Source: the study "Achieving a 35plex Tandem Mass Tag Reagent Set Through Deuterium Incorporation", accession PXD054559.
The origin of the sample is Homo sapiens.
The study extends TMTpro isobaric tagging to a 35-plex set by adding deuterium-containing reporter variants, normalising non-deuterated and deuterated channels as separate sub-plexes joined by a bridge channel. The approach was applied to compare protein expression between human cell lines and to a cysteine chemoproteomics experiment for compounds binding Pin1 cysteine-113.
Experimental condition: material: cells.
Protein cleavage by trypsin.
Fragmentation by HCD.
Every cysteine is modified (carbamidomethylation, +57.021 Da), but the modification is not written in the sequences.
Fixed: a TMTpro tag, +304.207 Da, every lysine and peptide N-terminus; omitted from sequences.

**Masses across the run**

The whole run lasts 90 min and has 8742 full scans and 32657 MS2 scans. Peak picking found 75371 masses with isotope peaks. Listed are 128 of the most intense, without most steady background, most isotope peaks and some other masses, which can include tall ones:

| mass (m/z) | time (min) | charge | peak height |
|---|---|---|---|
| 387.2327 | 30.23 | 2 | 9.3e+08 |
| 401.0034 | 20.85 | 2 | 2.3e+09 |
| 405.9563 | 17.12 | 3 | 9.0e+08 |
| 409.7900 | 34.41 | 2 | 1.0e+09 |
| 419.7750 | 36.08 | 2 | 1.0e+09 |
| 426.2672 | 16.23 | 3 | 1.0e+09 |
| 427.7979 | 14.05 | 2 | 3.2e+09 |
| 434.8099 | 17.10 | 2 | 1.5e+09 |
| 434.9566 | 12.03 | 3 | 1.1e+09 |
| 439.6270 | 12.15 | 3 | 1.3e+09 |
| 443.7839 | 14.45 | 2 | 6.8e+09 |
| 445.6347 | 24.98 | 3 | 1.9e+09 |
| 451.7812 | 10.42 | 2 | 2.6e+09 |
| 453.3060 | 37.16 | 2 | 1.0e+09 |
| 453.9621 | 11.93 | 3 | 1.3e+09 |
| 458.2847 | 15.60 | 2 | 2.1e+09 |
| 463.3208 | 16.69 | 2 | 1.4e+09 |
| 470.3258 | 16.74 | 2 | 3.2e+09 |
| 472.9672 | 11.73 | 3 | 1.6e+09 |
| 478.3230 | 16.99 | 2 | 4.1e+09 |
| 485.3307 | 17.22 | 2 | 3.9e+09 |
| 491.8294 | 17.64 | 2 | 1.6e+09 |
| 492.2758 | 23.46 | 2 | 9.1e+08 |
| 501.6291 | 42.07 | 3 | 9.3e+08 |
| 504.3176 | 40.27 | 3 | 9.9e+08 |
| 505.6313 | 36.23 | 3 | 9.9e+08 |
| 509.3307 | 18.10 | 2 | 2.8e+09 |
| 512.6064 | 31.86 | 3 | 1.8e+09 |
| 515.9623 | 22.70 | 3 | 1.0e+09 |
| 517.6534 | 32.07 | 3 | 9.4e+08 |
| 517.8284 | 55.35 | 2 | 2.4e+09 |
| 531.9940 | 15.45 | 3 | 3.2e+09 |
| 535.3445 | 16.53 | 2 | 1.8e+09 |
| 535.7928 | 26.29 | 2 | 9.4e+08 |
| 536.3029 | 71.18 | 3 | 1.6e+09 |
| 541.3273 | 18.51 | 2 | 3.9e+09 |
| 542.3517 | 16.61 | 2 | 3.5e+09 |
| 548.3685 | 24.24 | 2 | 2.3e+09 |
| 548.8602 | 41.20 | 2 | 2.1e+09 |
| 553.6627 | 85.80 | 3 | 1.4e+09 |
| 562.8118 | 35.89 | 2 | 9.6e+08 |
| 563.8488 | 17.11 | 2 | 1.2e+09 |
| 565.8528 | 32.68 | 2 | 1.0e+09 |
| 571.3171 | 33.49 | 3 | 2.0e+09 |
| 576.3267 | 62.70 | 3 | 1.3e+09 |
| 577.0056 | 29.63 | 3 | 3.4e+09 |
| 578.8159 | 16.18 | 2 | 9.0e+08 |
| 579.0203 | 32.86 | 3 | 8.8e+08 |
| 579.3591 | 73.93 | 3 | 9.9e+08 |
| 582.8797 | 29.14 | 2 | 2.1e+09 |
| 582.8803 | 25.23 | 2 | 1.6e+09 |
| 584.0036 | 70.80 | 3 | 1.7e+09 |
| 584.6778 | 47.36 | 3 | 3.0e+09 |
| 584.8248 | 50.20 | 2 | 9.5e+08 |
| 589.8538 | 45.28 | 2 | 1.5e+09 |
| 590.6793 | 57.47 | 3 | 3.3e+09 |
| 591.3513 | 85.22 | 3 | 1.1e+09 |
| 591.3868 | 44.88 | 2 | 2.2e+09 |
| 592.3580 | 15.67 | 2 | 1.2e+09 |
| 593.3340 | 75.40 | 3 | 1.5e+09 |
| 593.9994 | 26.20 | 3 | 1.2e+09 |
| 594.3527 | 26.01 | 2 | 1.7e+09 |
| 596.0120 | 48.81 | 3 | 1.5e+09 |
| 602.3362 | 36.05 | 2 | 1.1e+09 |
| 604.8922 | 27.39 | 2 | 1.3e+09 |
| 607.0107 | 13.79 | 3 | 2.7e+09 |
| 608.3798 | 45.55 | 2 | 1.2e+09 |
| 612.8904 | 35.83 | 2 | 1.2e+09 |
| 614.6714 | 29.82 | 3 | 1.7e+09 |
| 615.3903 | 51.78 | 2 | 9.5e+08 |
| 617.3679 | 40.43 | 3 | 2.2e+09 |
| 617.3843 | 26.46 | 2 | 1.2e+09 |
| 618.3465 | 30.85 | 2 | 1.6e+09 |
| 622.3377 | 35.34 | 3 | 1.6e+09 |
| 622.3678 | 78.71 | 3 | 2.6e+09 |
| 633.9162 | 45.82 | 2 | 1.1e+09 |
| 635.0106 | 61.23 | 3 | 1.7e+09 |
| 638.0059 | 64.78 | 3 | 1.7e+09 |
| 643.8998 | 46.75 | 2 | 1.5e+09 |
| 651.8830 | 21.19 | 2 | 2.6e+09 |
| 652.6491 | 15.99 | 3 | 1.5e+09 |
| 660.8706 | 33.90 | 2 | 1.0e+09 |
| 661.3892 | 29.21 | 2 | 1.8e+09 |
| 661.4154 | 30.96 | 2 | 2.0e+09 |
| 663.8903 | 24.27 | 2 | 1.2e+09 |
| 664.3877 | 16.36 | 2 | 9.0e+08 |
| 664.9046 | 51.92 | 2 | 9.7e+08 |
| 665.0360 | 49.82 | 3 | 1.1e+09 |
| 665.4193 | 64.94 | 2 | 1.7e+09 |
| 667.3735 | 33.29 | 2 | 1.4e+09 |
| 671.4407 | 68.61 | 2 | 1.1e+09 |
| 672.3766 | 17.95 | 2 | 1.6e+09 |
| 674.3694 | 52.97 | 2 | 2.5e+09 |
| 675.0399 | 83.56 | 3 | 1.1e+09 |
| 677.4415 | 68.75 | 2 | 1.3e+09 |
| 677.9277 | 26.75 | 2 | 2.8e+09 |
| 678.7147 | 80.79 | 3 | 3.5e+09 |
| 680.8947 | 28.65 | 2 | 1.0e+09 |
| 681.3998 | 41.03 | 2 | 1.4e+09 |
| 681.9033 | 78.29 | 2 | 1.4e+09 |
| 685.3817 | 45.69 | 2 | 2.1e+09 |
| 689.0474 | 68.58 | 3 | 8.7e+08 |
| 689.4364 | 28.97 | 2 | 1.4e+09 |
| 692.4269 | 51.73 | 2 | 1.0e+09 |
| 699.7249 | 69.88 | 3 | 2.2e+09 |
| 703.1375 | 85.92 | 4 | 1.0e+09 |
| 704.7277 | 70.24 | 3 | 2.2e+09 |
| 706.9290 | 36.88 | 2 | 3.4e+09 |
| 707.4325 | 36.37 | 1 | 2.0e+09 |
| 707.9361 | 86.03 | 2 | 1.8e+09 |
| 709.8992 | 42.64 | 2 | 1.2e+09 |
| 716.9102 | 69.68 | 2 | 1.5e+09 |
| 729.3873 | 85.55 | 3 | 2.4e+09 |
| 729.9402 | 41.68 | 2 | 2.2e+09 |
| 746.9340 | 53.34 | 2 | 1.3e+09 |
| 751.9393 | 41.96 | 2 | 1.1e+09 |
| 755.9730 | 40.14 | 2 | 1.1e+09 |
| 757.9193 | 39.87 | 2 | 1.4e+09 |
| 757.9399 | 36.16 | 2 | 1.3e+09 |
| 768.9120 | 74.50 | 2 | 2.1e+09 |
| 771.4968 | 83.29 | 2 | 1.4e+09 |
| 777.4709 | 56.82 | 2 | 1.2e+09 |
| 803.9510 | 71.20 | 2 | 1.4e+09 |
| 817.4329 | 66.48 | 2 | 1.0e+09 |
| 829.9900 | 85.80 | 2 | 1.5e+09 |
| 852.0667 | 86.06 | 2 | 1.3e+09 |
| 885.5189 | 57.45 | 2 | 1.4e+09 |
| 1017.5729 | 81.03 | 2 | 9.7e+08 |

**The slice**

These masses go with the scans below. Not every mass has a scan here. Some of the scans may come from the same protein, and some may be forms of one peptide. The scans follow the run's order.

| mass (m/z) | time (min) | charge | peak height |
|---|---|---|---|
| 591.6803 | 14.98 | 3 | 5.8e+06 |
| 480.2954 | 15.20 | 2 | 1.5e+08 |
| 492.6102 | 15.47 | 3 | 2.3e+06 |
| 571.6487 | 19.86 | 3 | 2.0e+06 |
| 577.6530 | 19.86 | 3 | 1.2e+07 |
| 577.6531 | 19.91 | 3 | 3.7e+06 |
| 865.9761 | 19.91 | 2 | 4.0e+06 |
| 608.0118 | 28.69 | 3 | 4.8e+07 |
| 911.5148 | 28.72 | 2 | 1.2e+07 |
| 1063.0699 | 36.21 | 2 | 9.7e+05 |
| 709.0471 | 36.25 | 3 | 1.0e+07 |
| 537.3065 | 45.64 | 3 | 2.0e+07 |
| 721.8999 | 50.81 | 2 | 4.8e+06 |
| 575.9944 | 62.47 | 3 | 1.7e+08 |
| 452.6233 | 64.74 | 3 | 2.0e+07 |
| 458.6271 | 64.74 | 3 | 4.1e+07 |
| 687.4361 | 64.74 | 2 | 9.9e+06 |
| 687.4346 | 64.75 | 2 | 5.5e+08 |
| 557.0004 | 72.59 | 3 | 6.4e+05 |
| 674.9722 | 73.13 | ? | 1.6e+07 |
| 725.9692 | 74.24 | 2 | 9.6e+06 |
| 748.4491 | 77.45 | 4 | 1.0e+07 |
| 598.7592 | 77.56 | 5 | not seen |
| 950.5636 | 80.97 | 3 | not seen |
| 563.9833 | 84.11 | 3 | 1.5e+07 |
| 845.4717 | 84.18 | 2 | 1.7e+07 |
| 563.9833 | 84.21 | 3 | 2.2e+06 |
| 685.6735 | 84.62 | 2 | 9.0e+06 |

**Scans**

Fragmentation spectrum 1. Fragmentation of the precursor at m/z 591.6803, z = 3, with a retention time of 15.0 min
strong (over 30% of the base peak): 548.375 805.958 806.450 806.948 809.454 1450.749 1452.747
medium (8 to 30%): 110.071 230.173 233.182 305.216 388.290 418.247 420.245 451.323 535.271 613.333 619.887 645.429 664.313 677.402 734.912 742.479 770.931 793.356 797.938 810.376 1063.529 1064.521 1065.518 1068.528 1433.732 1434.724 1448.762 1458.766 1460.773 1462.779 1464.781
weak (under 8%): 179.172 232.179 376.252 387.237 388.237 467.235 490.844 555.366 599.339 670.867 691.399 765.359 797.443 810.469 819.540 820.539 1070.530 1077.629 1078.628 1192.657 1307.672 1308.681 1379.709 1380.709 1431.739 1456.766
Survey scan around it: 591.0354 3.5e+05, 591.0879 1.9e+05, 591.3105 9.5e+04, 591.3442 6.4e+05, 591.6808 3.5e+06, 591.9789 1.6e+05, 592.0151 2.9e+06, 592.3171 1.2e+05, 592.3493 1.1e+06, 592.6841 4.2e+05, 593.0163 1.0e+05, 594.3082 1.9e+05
ID: DDEEKPK
Conf.: confident, 99%
Source protein: Heat shock protein HSP 90-beta (HSP90AB1, P08238) (or a close relative)
Ion assignments: tag ion (305.216), b1 (420.245), y1 (451.323), y3++ (490.844), b2 (535.271), y2 (548.375), y4++ (555.366), b5++ (613.333), y5++ (619.887), b3 (664.313), y6++ (677.402), EEK internal (691.399), a4 (765.359), b4 (793.356)

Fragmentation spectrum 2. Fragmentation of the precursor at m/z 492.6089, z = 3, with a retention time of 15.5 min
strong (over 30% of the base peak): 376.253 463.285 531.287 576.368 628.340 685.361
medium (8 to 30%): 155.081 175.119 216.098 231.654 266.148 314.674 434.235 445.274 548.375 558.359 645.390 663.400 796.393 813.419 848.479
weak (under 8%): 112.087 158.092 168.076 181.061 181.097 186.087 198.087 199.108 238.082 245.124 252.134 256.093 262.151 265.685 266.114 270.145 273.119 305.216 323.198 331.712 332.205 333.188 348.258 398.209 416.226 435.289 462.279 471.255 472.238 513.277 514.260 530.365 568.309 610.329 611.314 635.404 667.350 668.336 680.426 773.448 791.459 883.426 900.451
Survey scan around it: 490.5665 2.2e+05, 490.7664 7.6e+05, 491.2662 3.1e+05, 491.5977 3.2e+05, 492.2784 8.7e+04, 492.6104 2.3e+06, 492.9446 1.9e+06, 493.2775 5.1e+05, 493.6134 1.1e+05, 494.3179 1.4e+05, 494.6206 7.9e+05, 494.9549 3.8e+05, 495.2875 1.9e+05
ID: ASISQGPPTASR
Conf.: confident, 99%
Source protein: Dedicator of cytokinesis protein 6 (DOCK6, Q96HP0)
Ion assignments: Imm-R-NH3 (112.087), GP internal (155.081), y1-NH3 (158.092), y1 (175.119), PT-H2O internal (181.097), QG internal (186.087), SQ-H2O internal (198.087), PT internal (199.108), SQ internal (216.098), y2-NH3 (245.124), GPP internal (252.134), y2 (262.151), y5++ (266.148), PTA internal (270.145), SQG internal (273.119), tag ion (305.216), y6++ (314.674), y3 (333.188), a1 (348.258), b1 (376.253), y8-H2O++ (398.209), y4-H2O (416.226), y4 (434.235), a2 (435.289), b2-H2O (445.274), b2 (463.285), y5-H2O (513.277), y5-NH3 (514.260), y5 (531.287), a3 (548.375), b3-H2O (558.359), b3 (576.368), y6-H2O (610.329), y6-NH3 (611.314), y6 (628.340), a4 (635.404), b4-H2O (645.390), b4 (663.400), y7-H2O (667.350), y7-NH3 (668.336), y7 (685.361), b5-H2O (773.448), b5 (791.459), y8-NH3 (796.393), y8 (813.419), b6 (848.479), y9-NH3 (883.426), y9 (900.451)

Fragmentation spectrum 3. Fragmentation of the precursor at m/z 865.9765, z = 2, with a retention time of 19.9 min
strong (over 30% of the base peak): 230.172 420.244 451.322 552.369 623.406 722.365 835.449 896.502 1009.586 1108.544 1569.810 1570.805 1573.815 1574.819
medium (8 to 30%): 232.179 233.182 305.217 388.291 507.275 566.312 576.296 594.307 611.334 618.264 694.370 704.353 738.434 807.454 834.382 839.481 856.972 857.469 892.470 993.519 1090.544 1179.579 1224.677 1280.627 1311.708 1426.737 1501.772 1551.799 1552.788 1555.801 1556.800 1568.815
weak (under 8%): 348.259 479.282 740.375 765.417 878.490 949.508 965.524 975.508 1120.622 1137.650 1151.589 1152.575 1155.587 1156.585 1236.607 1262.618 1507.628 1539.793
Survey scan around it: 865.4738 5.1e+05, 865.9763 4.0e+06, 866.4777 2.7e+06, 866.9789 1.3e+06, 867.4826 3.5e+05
ID: DSSQLGTDATK
Conf.: confident, 99%
Source protein: Band 4.1-like protein 2 (EPB41L2, O43491)
Ion assignments: tag ion (305.217), b1 (420.244), y1 (451.322), a2 (479.282), b2 (507.275), y2 (552.369), a3 (566.312), b3-H2O (576.296), b3 (594.307), y3 (623.406), a4 (694.370), b4-H2O (704.353), b4 (722.365), y4 (738.434), a5 (807.454), b5 (835.449), y5 (839.481), prec-H2O++ (856.972), prec-NH3++ (857.469), y6-H2O (878.490), b6 (892.470), y6 (896.502), a7 (965.524), b7-H2O (975.508), b7 (993.519), y7 (1009.586), b8-H2O (1090.544), b8 (1108.544), y8-NH3 (1120.622), y8 (1137.650), a9 (1151.589), b9 (1179.579), y9 (1224.677), b10-H2O (1262.618), b10 (1280.627), y10 (1311.708)

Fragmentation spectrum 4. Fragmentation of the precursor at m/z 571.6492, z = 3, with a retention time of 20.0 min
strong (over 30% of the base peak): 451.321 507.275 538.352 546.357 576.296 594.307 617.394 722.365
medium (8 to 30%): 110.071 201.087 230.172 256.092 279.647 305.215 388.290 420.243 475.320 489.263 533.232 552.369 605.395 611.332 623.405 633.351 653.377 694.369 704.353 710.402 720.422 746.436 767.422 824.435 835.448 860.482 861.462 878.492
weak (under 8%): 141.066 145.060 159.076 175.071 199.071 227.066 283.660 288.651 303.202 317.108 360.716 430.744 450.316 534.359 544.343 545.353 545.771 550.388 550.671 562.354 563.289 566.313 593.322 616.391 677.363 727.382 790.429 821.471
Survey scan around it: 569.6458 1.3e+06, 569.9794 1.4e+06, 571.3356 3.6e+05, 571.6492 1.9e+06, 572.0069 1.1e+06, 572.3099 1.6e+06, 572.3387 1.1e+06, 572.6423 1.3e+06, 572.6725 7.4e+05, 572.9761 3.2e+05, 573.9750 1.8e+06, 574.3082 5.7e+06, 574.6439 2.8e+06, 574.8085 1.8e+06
ID: no reliable match

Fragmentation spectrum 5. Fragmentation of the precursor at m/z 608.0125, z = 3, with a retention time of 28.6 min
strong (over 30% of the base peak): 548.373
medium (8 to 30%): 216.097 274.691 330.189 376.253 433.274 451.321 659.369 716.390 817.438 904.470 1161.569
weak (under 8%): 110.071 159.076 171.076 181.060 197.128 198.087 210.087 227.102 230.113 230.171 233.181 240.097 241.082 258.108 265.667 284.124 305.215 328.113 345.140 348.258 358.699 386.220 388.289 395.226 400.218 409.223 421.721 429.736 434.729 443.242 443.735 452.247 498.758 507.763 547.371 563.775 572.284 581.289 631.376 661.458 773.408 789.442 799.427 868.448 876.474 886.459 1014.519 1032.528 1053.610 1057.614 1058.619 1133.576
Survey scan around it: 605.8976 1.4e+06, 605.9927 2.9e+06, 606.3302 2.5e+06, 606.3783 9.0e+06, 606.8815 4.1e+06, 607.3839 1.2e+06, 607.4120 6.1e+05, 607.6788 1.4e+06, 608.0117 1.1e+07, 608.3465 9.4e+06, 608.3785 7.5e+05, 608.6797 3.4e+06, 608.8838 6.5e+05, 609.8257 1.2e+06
ID: AGPEGTSQEIPK
Conf.: confident, 99%
Source protein: Ribonucleases P/MRP protein subunit POP1 (POP1, Q99575)
Ion assignments: GT internal (159.076), SQ-H2O internal (198.087), SQ internal (216.097), PE internal (227.102), QE-CO internal (230.113), QE-H2O internal (240.097), QE internal (258.108), y2++ (274.691), GPE internal (284.124), tag ion (305.215), SQE internal (345.140), a1 (348.258), b1 (376.253), b2 (433.274), y1 (451.321), y2 (548.373), a4 (631.376), b4 (659.369), y3 (661.458), b5 (716.390), a6 (789.442), b6-H2O (799.427), b6 (817.438), a7 (876.474), b7-H2O (886.459), b7 (904.470), b8-H2O (1014.519), b8 (1032.528), a9 (1133.576), b9 (1161.569)

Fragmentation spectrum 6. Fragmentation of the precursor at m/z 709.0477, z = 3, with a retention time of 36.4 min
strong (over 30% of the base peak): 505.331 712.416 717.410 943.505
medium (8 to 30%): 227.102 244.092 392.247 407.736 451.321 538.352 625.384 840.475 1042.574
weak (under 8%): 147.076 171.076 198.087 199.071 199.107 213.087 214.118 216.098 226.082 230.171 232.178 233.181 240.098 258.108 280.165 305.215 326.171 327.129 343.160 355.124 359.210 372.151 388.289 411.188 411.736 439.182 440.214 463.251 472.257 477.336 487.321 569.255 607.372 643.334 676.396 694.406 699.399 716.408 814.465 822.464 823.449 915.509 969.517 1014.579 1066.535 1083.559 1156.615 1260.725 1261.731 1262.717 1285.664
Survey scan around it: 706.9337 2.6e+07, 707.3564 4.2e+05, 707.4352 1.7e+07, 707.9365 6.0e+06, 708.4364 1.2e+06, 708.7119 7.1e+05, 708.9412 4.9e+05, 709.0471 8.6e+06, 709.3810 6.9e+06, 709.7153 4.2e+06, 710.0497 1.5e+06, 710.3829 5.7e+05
ID: SLPDPEVNEQSSSK
Conf.: confident, 99%
Source protein: Ribonucleases P/MRP protein subunit POP1 (POP1, Q99575)
Ion assignments: QS-H2O internal (198.087), PE-CO internal (199.107), PD internal (213.087), VN internal (214.118), QS internal (216.098), NE-H2O internal (226.082), PE internal (227.102), EQ-H2O internal (240.098), NE internal (244.092), EQ internal (258.108), tag ion (305.215), LPD internal (326.171), EVN internal (343.160), NEQ internal (372.151), b1 (392.247), y5-H2O++ (411.736), PDPE internal (439.182), PEVN internal (440.214), y1 (451.321), a2 (477.336), b2-H2O (487.321), b2 (505.331), y2 (538.352), PEVNE internal (569.255), y3-H2O (607.372), y3 (625.384), y4-H2O (694.406), b4-H2O (699.399), y4 (712.416), b4 (717.410), b5 (814.465), y5-H2O (822.464), y5-NH3 (823.449), y5 (840.475), a6 (915.509), b6 (943.505), y6 (969.517), a7 (1014.579), b7 (1042.574), y7-NH3 (1066.535), y7 (1083.559), b8 (1156.615), b9 (1285.664)

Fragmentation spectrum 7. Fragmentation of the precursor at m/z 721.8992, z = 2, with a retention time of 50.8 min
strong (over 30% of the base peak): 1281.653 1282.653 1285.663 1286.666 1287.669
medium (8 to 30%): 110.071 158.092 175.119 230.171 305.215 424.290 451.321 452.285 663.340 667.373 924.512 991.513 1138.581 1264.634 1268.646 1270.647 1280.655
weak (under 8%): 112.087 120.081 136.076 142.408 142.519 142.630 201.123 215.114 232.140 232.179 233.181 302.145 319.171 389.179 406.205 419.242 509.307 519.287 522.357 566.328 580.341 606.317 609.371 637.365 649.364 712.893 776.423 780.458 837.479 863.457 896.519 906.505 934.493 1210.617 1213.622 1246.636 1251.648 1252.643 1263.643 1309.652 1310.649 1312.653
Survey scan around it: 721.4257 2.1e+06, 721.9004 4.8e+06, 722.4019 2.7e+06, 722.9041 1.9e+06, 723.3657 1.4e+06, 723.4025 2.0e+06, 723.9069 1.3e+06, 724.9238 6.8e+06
ID: FGASLGSLSSGR
Conf.: confident, 99%
Source protein: Peroxisomal acyl-coenzyme A oxidase 3 (ACOX3, O15254)
Ion assignments: Imm-R-NH3 (112.087), Imm-F (120.081), y1-NH3 (158.092), y1 (175.119), y2-NH3 (215.114), y2 (232.140), y3-NH3 (302.145), tag ion (305.215), y3 (319.171), y4-NH3 (389.179), y4 (406.205), a1 (424.290), b1 (452.285), b2 (509.307), y5 (519.287), b3 (580.341), y6 (606.317), b4-H2O (649.364), y7 (663.340), b4 (667.373), prec-H2O++ (712.893), y8 (776.423), b5 (780.458), b6 (837.479), y9 (863.457), a7 (896.519), b7-H2O (906.505), b7 (924.512), y10 (934.493), y11 (991.513)

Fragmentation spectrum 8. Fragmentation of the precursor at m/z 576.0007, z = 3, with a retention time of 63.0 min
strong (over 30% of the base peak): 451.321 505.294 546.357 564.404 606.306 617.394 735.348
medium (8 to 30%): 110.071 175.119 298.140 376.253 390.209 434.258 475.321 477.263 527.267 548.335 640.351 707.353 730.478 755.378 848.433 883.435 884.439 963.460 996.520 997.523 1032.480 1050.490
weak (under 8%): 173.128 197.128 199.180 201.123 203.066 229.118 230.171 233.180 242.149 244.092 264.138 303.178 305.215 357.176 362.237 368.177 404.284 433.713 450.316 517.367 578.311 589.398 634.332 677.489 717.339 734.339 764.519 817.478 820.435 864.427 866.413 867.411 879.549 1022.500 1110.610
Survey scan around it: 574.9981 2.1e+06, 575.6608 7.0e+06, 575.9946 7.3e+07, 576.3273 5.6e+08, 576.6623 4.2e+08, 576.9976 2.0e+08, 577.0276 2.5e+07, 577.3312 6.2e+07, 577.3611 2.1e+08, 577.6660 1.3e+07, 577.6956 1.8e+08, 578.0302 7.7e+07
ID: AVAAIIQDIHSQR
Conf.: confident, 99%
Source protein: RNA-binding protein 20 (RBM20, Q5T481)
Ion assignments: Imm-H (110.071), y1 (175.119), VAA internal (242.149), y4++ (264.138), y2 (303.178), tag ion (305.215), IQD internal (357.176), b1 (376.253), y3 (390.209), y7-NH3++ (433.713), b2 (475.321), y4 (527.267), b3 (546.357), a4 (589.398), b4 (617.394), y5 (640.351), b5 (730.478), y6 (755.378), y7-NH3 (866.413), y7-NH3 M+1 (867.411), y7 (883.435), y7 M+1 (884.439), y8 (996.520)

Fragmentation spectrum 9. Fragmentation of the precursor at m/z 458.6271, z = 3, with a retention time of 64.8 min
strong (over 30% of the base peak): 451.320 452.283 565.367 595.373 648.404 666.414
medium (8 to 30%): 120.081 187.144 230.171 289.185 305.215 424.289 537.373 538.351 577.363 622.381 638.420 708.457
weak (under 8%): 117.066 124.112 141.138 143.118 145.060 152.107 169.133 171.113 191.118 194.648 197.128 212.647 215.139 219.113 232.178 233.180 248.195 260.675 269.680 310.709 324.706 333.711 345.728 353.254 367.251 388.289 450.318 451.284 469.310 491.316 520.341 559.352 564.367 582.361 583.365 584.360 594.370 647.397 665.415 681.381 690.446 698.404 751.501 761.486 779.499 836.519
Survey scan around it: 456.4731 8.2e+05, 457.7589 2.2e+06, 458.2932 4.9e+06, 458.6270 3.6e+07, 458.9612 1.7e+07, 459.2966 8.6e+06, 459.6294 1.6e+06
ID: FLTLGSK
Conf.: confident, 99%
Source protein: Band 4.1-like protein 2 (EPB41L2, O43491) (or a close relative)
Ion assignments: GS-CO internal (117.066), Imm-F (120.081), LG-CO internal (143.118), GS internal (145.060), LG internal (171.113), LT-CO internal (187.144), LT-H2O internal (197.128), LT internal (215.139), y2-H2O++ (260.675), y2++ (269.680), y3-H2O++ (289.185), tag ion (305.215), y4-H2O++ (345.728), a1 (424.289), y1 (451.320), b1 (452.283), y2-H2O (520.341), a2 (537.373), y2 (538.351), b2 (565.367), y3-H2O (577.363), y3 (595.373), a3 (638.420), b3-H2O (648.404), b3 (666.414), y4-H2O (690.446), y4 (708.457), a4 (751.501), b4-H2O (761.486), b4 (779.499), b5 (836.519)

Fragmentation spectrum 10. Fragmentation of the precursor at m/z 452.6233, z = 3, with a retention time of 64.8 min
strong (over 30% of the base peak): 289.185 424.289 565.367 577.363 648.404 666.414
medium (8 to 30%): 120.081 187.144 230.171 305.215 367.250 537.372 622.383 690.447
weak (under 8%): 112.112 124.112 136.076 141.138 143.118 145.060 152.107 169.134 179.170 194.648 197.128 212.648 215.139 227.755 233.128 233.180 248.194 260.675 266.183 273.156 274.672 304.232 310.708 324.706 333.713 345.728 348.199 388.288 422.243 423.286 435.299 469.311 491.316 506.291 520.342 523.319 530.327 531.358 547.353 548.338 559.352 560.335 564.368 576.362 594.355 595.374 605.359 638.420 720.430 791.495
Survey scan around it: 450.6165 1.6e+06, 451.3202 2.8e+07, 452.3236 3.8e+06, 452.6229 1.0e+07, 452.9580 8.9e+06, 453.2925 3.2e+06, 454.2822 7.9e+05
Compared with scan 9, this peptide measures about 18.01 Da lighter. The peaks in common include scan 9's b2 and b3. Shifted by that mass, divided by the ion's charge: that scan's y2 to 520.342, y2++ to 260.675, y3 to 577.363, y4 to 690.447.
ID: FLTLGS(-18.01)K
Conf.: fairly confident, 90%
Source protein: Band 4.1-like protein 2 (EPB41L2, O43491) (or a close relative)
Ion assignments: Imm-F (120.081), LT-CO internal (187.144), LT-H2O internal (197.128), LT internal (215.139), y2++ (260.675), y3++ (289.185), tag ion (305.215), y4++ (345.728), a1 (424.289), y2 (520.342), a2 (537.372), b2-H2O (547.353), y3-H2O (559.352), y3-NH3 (560.335), b2 (565.367), y3 (577.363), a3 (638.420), b3-H2O (648.404), b3 (666.414), y4 (690.447), y5 (791.495)

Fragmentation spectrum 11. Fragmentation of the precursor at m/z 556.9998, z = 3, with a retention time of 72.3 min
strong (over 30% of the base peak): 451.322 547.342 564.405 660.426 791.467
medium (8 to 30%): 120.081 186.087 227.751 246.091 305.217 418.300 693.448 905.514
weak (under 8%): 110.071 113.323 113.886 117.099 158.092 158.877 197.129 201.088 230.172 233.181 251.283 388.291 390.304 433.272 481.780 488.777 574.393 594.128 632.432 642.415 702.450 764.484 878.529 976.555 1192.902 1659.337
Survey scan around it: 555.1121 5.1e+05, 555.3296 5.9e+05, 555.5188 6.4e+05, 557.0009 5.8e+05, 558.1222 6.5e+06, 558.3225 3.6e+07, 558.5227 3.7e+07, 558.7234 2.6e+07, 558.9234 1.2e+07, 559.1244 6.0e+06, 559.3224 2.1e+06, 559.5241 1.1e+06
ID: LELMNAELK
Conf.: confident, 99%
Source protein: Jun dimerization protein 2 (JDP2, Q8WYK2)
Ion assignments: NA-CO internal (158.092), NA internal (186.087), AE internal (201.088), MN internal (246.091), tag ion (305.217), a1 (390.304), b1 (418.300), y1 (451.322), b2 (547.342), y2 (564.405), a3 (632.432), b3-H2O (642.415), b3 (660.426), y3 (693.448), y4 (764.484), b4 (791.467), y5 (878.529), b5 (905.514), b6 (976.555)

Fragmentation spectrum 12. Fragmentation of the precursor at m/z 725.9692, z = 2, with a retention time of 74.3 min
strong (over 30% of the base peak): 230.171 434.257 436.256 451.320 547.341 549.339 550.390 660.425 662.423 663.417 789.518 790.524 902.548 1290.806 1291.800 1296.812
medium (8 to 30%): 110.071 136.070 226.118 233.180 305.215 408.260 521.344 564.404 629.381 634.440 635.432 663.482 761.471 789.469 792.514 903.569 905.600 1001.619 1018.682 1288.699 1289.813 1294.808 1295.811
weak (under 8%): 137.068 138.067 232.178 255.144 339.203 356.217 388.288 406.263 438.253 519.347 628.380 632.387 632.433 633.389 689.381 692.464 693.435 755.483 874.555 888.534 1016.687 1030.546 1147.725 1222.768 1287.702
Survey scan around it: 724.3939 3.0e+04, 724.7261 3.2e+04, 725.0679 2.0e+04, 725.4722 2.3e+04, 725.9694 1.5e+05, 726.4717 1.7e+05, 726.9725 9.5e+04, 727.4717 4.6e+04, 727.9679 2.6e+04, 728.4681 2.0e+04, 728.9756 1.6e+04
ID: MLIPQLK
Conf.: confident, 99%
Source protein: Mediator of RNA polymerase II transcription subunit 29 (MED29, Q9NX70)
Ion assignments: tag ion (305.215), IPQ internal (339.203), a1 (408.260), b1 (436.256), y1 (451.320), a2 (521.344), b2 (549.339), y2 (564.404), b3 (662.423), y3 (692.464), y4 (789.518)

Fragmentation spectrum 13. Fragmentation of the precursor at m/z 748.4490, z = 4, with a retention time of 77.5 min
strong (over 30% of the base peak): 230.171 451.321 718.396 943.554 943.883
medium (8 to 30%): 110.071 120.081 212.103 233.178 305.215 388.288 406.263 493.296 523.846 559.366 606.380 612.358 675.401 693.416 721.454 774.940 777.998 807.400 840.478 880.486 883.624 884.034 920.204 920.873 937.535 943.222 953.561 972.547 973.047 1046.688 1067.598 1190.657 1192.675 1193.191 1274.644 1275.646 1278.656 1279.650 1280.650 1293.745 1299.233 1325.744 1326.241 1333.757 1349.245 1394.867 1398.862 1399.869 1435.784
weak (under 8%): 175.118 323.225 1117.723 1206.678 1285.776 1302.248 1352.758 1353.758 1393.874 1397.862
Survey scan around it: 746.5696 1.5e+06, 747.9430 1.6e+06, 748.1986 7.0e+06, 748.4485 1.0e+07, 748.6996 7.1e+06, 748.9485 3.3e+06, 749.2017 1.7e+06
ID: TSLSFLNRPDLPNLAYKK via the M+1 peak
Conf.: confident, 99%
Source protein: Palmitoyl-protein thioesterase ABHD10, mitochondrial (ABHD10, Q9NUJ1)
Ion assignments: Imm-F (120.081), PN internal (212.103), tag ion (305.215), b1 (406.263), y1 (451.321), b2 (493.296), y3++ (523.846), y4++ (559.366), b3 (606.380), b8++ (612.358), b4-H2O (675.401), b4 (693.416), b10++ (718.396), y7++ (721.454), b11++ (774.940), y8++ (777.998), b5 (840.478), b13++ (880.486), y2 (883.624), y10++ (884.034), b6 (953.561), b15++ (972.547), b15++ M+1 (973.047), y3 (1046.688), b7 (1067.598), y4 (1117.723), b8-NH3 (1206.678), b10 (1435.784)

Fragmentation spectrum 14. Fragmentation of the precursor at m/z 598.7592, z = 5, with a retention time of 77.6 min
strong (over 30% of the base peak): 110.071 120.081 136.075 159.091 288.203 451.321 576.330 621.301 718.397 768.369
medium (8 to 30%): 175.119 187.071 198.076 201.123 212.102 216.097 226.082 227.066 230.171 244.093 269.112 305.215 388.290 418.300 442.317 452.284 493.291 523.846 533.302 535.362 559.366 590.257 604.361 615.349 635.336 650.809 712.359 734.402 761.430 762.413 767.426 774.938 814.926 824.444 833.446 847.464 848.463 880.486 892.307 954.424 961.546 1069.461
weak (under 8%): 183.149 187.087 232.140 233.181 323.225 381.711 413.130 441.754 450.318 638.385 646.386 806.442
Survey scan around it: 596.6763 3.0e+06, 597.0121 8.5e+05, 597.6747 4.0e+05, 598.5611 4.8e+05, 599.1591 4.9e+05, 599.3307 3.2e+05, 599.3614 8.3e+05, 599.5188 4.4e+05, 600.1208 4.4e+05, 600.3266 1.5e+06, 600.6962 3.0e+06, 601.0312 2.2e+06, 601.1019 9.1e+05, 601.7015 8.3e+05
ID: TSLSFLNRPDLPNLAYKK
Conf.: fairly confident, 90%
Source protein: Palmitoyl-protein thioesterase ABHD10, mitochondrial (ABHD10, Q9NUJ1)
Ion assignments: Imm-F (120.081), Imm-Y (136.075), tag ion (305.215), y2++ (442.317), y1 (451.321), b2 (493.291), y3++ (523.846), y4++ (559.366), b10++ (718.397), b11++ (774.938), b13++ (880.486)

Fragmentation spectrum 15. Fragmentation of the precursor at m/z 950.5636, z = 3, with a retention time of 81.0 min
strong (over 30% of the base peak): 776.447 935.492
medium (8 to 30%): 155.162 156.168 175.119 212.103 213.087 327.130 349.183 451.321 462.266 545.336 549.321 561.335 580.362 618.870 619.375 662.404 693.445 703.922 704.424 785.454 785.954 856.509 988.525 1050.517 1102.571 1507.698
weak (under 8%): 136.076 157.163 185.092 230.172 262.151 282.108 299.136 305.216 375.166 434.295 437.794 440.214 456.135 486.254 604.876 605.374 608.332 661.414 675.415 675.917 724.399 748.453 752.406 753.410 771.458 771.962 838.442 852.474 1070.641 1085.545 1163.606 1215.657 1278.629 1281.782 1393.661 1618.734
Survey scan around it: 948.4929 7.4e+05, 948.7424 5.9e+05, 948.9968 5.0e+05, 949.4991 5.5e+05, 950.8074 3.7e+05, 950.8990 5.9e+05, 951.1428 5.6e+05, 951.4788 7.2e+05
ID: KHSQFIGYPITLYLEK
Conf.: tentative, 50%
Not ruled out: KHSQFLGYPITLYLEK (tentative, 50%)
Mass alone cannot separate the I and L versions.
Source protein: Heat shock protein HSP 90-beta (HSP90AB1, P08238) (or a close relative)
Ion assignments (first sequence): Imm-Y (136.076), tag ion (305.216), y1-NH3 (434.295), b2++ (437.794), y1 (451.321), b4++ (545.336), y2 (580.362), b5++ (618.870), b5++ M+1 (619.375), b6++ (675.415), b6++ M+1 (675.917), y3 (693.445), b7++ (703.922), b7++ M+1 (704.424), b8-H2O++ (776.447), b8++ (785.454), b8++ M+1 (785.954), y4 (856.509), y6 (1070.641)

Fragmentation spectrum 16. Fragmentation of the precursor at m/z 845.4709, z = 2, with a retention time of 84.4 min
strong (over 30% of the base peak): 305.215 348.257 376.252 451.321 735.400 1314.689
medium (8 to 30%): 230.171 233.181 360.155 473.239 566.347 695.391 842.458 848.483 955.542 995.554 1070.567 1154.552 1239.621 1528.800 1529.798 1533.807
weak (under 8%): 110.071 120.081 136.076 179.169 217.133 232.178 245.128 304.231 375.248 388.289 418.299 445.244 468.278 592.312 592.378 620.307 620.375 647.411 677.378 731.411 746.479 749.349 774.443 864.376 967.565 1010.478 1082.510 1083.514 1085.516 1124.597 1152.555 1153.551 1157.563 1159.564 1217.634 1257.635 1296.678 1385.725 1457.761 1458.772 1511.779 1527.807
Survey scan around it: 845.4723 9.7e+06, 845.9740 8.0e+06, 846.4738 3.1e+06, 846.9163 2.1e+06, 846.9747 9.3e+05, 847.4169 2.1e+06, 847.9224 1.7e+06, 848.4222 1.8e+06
ID: APFDLFEN(+0.98)K
Conf.: confident, 99%
Source protein: Heat shock protein HSP 90-beta (HSP90AB1, P08238) (or a close relative)
Ion assignments: Imm-F (120.081), PF-CO internal (217.133), PF internal (245.128), tag ion (305.215), a1 (348.257), PFD internal (360.155), b1 (376.252), y1 (451.321), PFDL internal (473.239), y2 (566.347), a3 (592.378), PFDLF internal (620.307), b3 (620.375), y3-H2O (677.378), y3 (695.391), b4 (735.400), PFDLFE internal (749.349), y4 (842.458), b5 (848.483), y5 (955.542), b6 (995.554), y6 (1070.567), b7 (1124.597), y7 (1217.634), b8 (1239.621), y8-H2O (1296.678), y8 (1314.689)

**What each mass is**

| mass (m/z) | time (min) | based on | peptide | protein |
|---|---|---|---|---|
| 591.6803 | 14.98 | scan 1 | DDEEKPK | HSP90AB1 (or a close relative) |
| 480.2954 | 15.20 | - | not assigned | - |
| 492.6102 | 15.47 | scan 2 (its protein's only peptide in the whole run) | ASISQGPPTASR | DOCK6 (rests on one peptide) |
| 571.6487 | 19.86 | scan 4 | not assigned | - |
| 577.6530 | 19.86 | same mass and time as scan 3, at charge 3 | DSSQLGTDATK | EPB41L2 |
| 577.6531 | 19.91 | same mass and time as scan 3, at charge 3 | DSSQLGTDATK | EPB41L2 |
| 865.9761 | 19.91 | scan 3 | DSSQLGTDATK | EPB41L2 |
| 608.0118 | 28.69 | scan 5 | AGPEGTSQEIPK | POP1 |
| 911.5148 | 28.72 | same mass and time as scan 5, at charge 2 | AGPEGTSQEIPK | POP1 |
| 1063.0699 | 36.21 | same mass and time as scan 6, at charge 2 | SLPDPEVNEQSSSK | POP1 |
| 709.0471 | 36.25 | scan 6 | SLPDPEVNEQSSSK | POP1 |
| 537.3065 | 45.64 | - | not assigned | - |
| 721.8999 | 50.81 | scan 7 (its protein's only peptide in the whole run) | FGASLGSLSSGR | ACOX3 (rests on one peptide) |
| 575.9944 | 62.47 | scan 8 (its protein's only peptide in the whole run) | AVAAIIQDIHSQR | RBM20 (rests on one peptide) |
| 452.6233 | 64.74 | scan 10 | FLTLGS(-18.01)K | EPB41L2 (or a close relative) |
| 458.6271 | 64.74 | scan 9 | FLTLGSK | EPB41L2 (or a close relative) |
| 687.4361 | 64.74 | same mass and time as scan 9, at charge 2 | FLTLGSK | EPB41L2 (or a close relative) |
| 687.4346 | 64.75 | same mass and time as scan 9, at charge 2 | FLTLGSK | EPB41L2 (or a close relative) |
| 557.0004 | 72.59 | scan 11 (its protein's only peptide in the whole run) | LELMNAELK | JDP2 (rests on one peptide) |
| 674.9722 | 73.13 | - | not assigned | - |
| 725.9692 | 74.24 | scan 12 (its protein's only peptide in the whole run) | MLIPQLK | MED29 (rests on one peptide) |
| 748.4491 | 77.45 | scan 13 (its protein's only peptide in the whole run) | TSLSFLNRPDLPNLAYKK via the M+1 peak | ABHD10 (rests on one peptide) |
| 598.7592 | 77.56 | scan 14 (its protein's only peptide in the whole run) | TSLSFLNRPDLPNLAYKK | ABHD10 (rests on one peptide) |
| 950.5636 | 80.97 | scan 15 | KHSQFIGYPITLYLEK (I or L uncertain) | HSP90AB1 (or a close relative) |
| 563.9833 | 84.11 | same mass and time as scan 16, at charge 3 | APFDLFEN(+0.98)K | HSP90AB1 (or a close relative) |
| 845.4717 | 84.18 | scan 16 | APFDLFEN(+0.98)K | HSP90AB1 (or a close relative) |
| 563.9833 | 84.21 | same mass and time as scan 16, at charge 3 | APFDLFEN(+0.98)K | HSP90AB1 (or a close relative) |
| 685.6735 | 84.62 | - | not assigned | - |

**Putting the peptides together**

- Scans 1, 15 and 16: 3 peptides of Heat shock protein HSP 90-beta (HSP90AB1, P08238). These scans cover residues 204-219, 243-249 and 339-347 of its 724 residues. Each could also come from a close relative.
- Scans 3, 9 and 10: 2 peptides of Band 4.1-like protein 2 (EPB41L2, O43491). These scans cover residues 14-24 and 508-514 of its 1005 residues. 1 of the peptides could also come from a close relative.
- Scans 5 and 6: 2 peptides of Ribonucleases P/MRP protein subunit POP1 (POP1, Q99575). These scans cover residues 65-78 and 89-100 of its 1024 residues.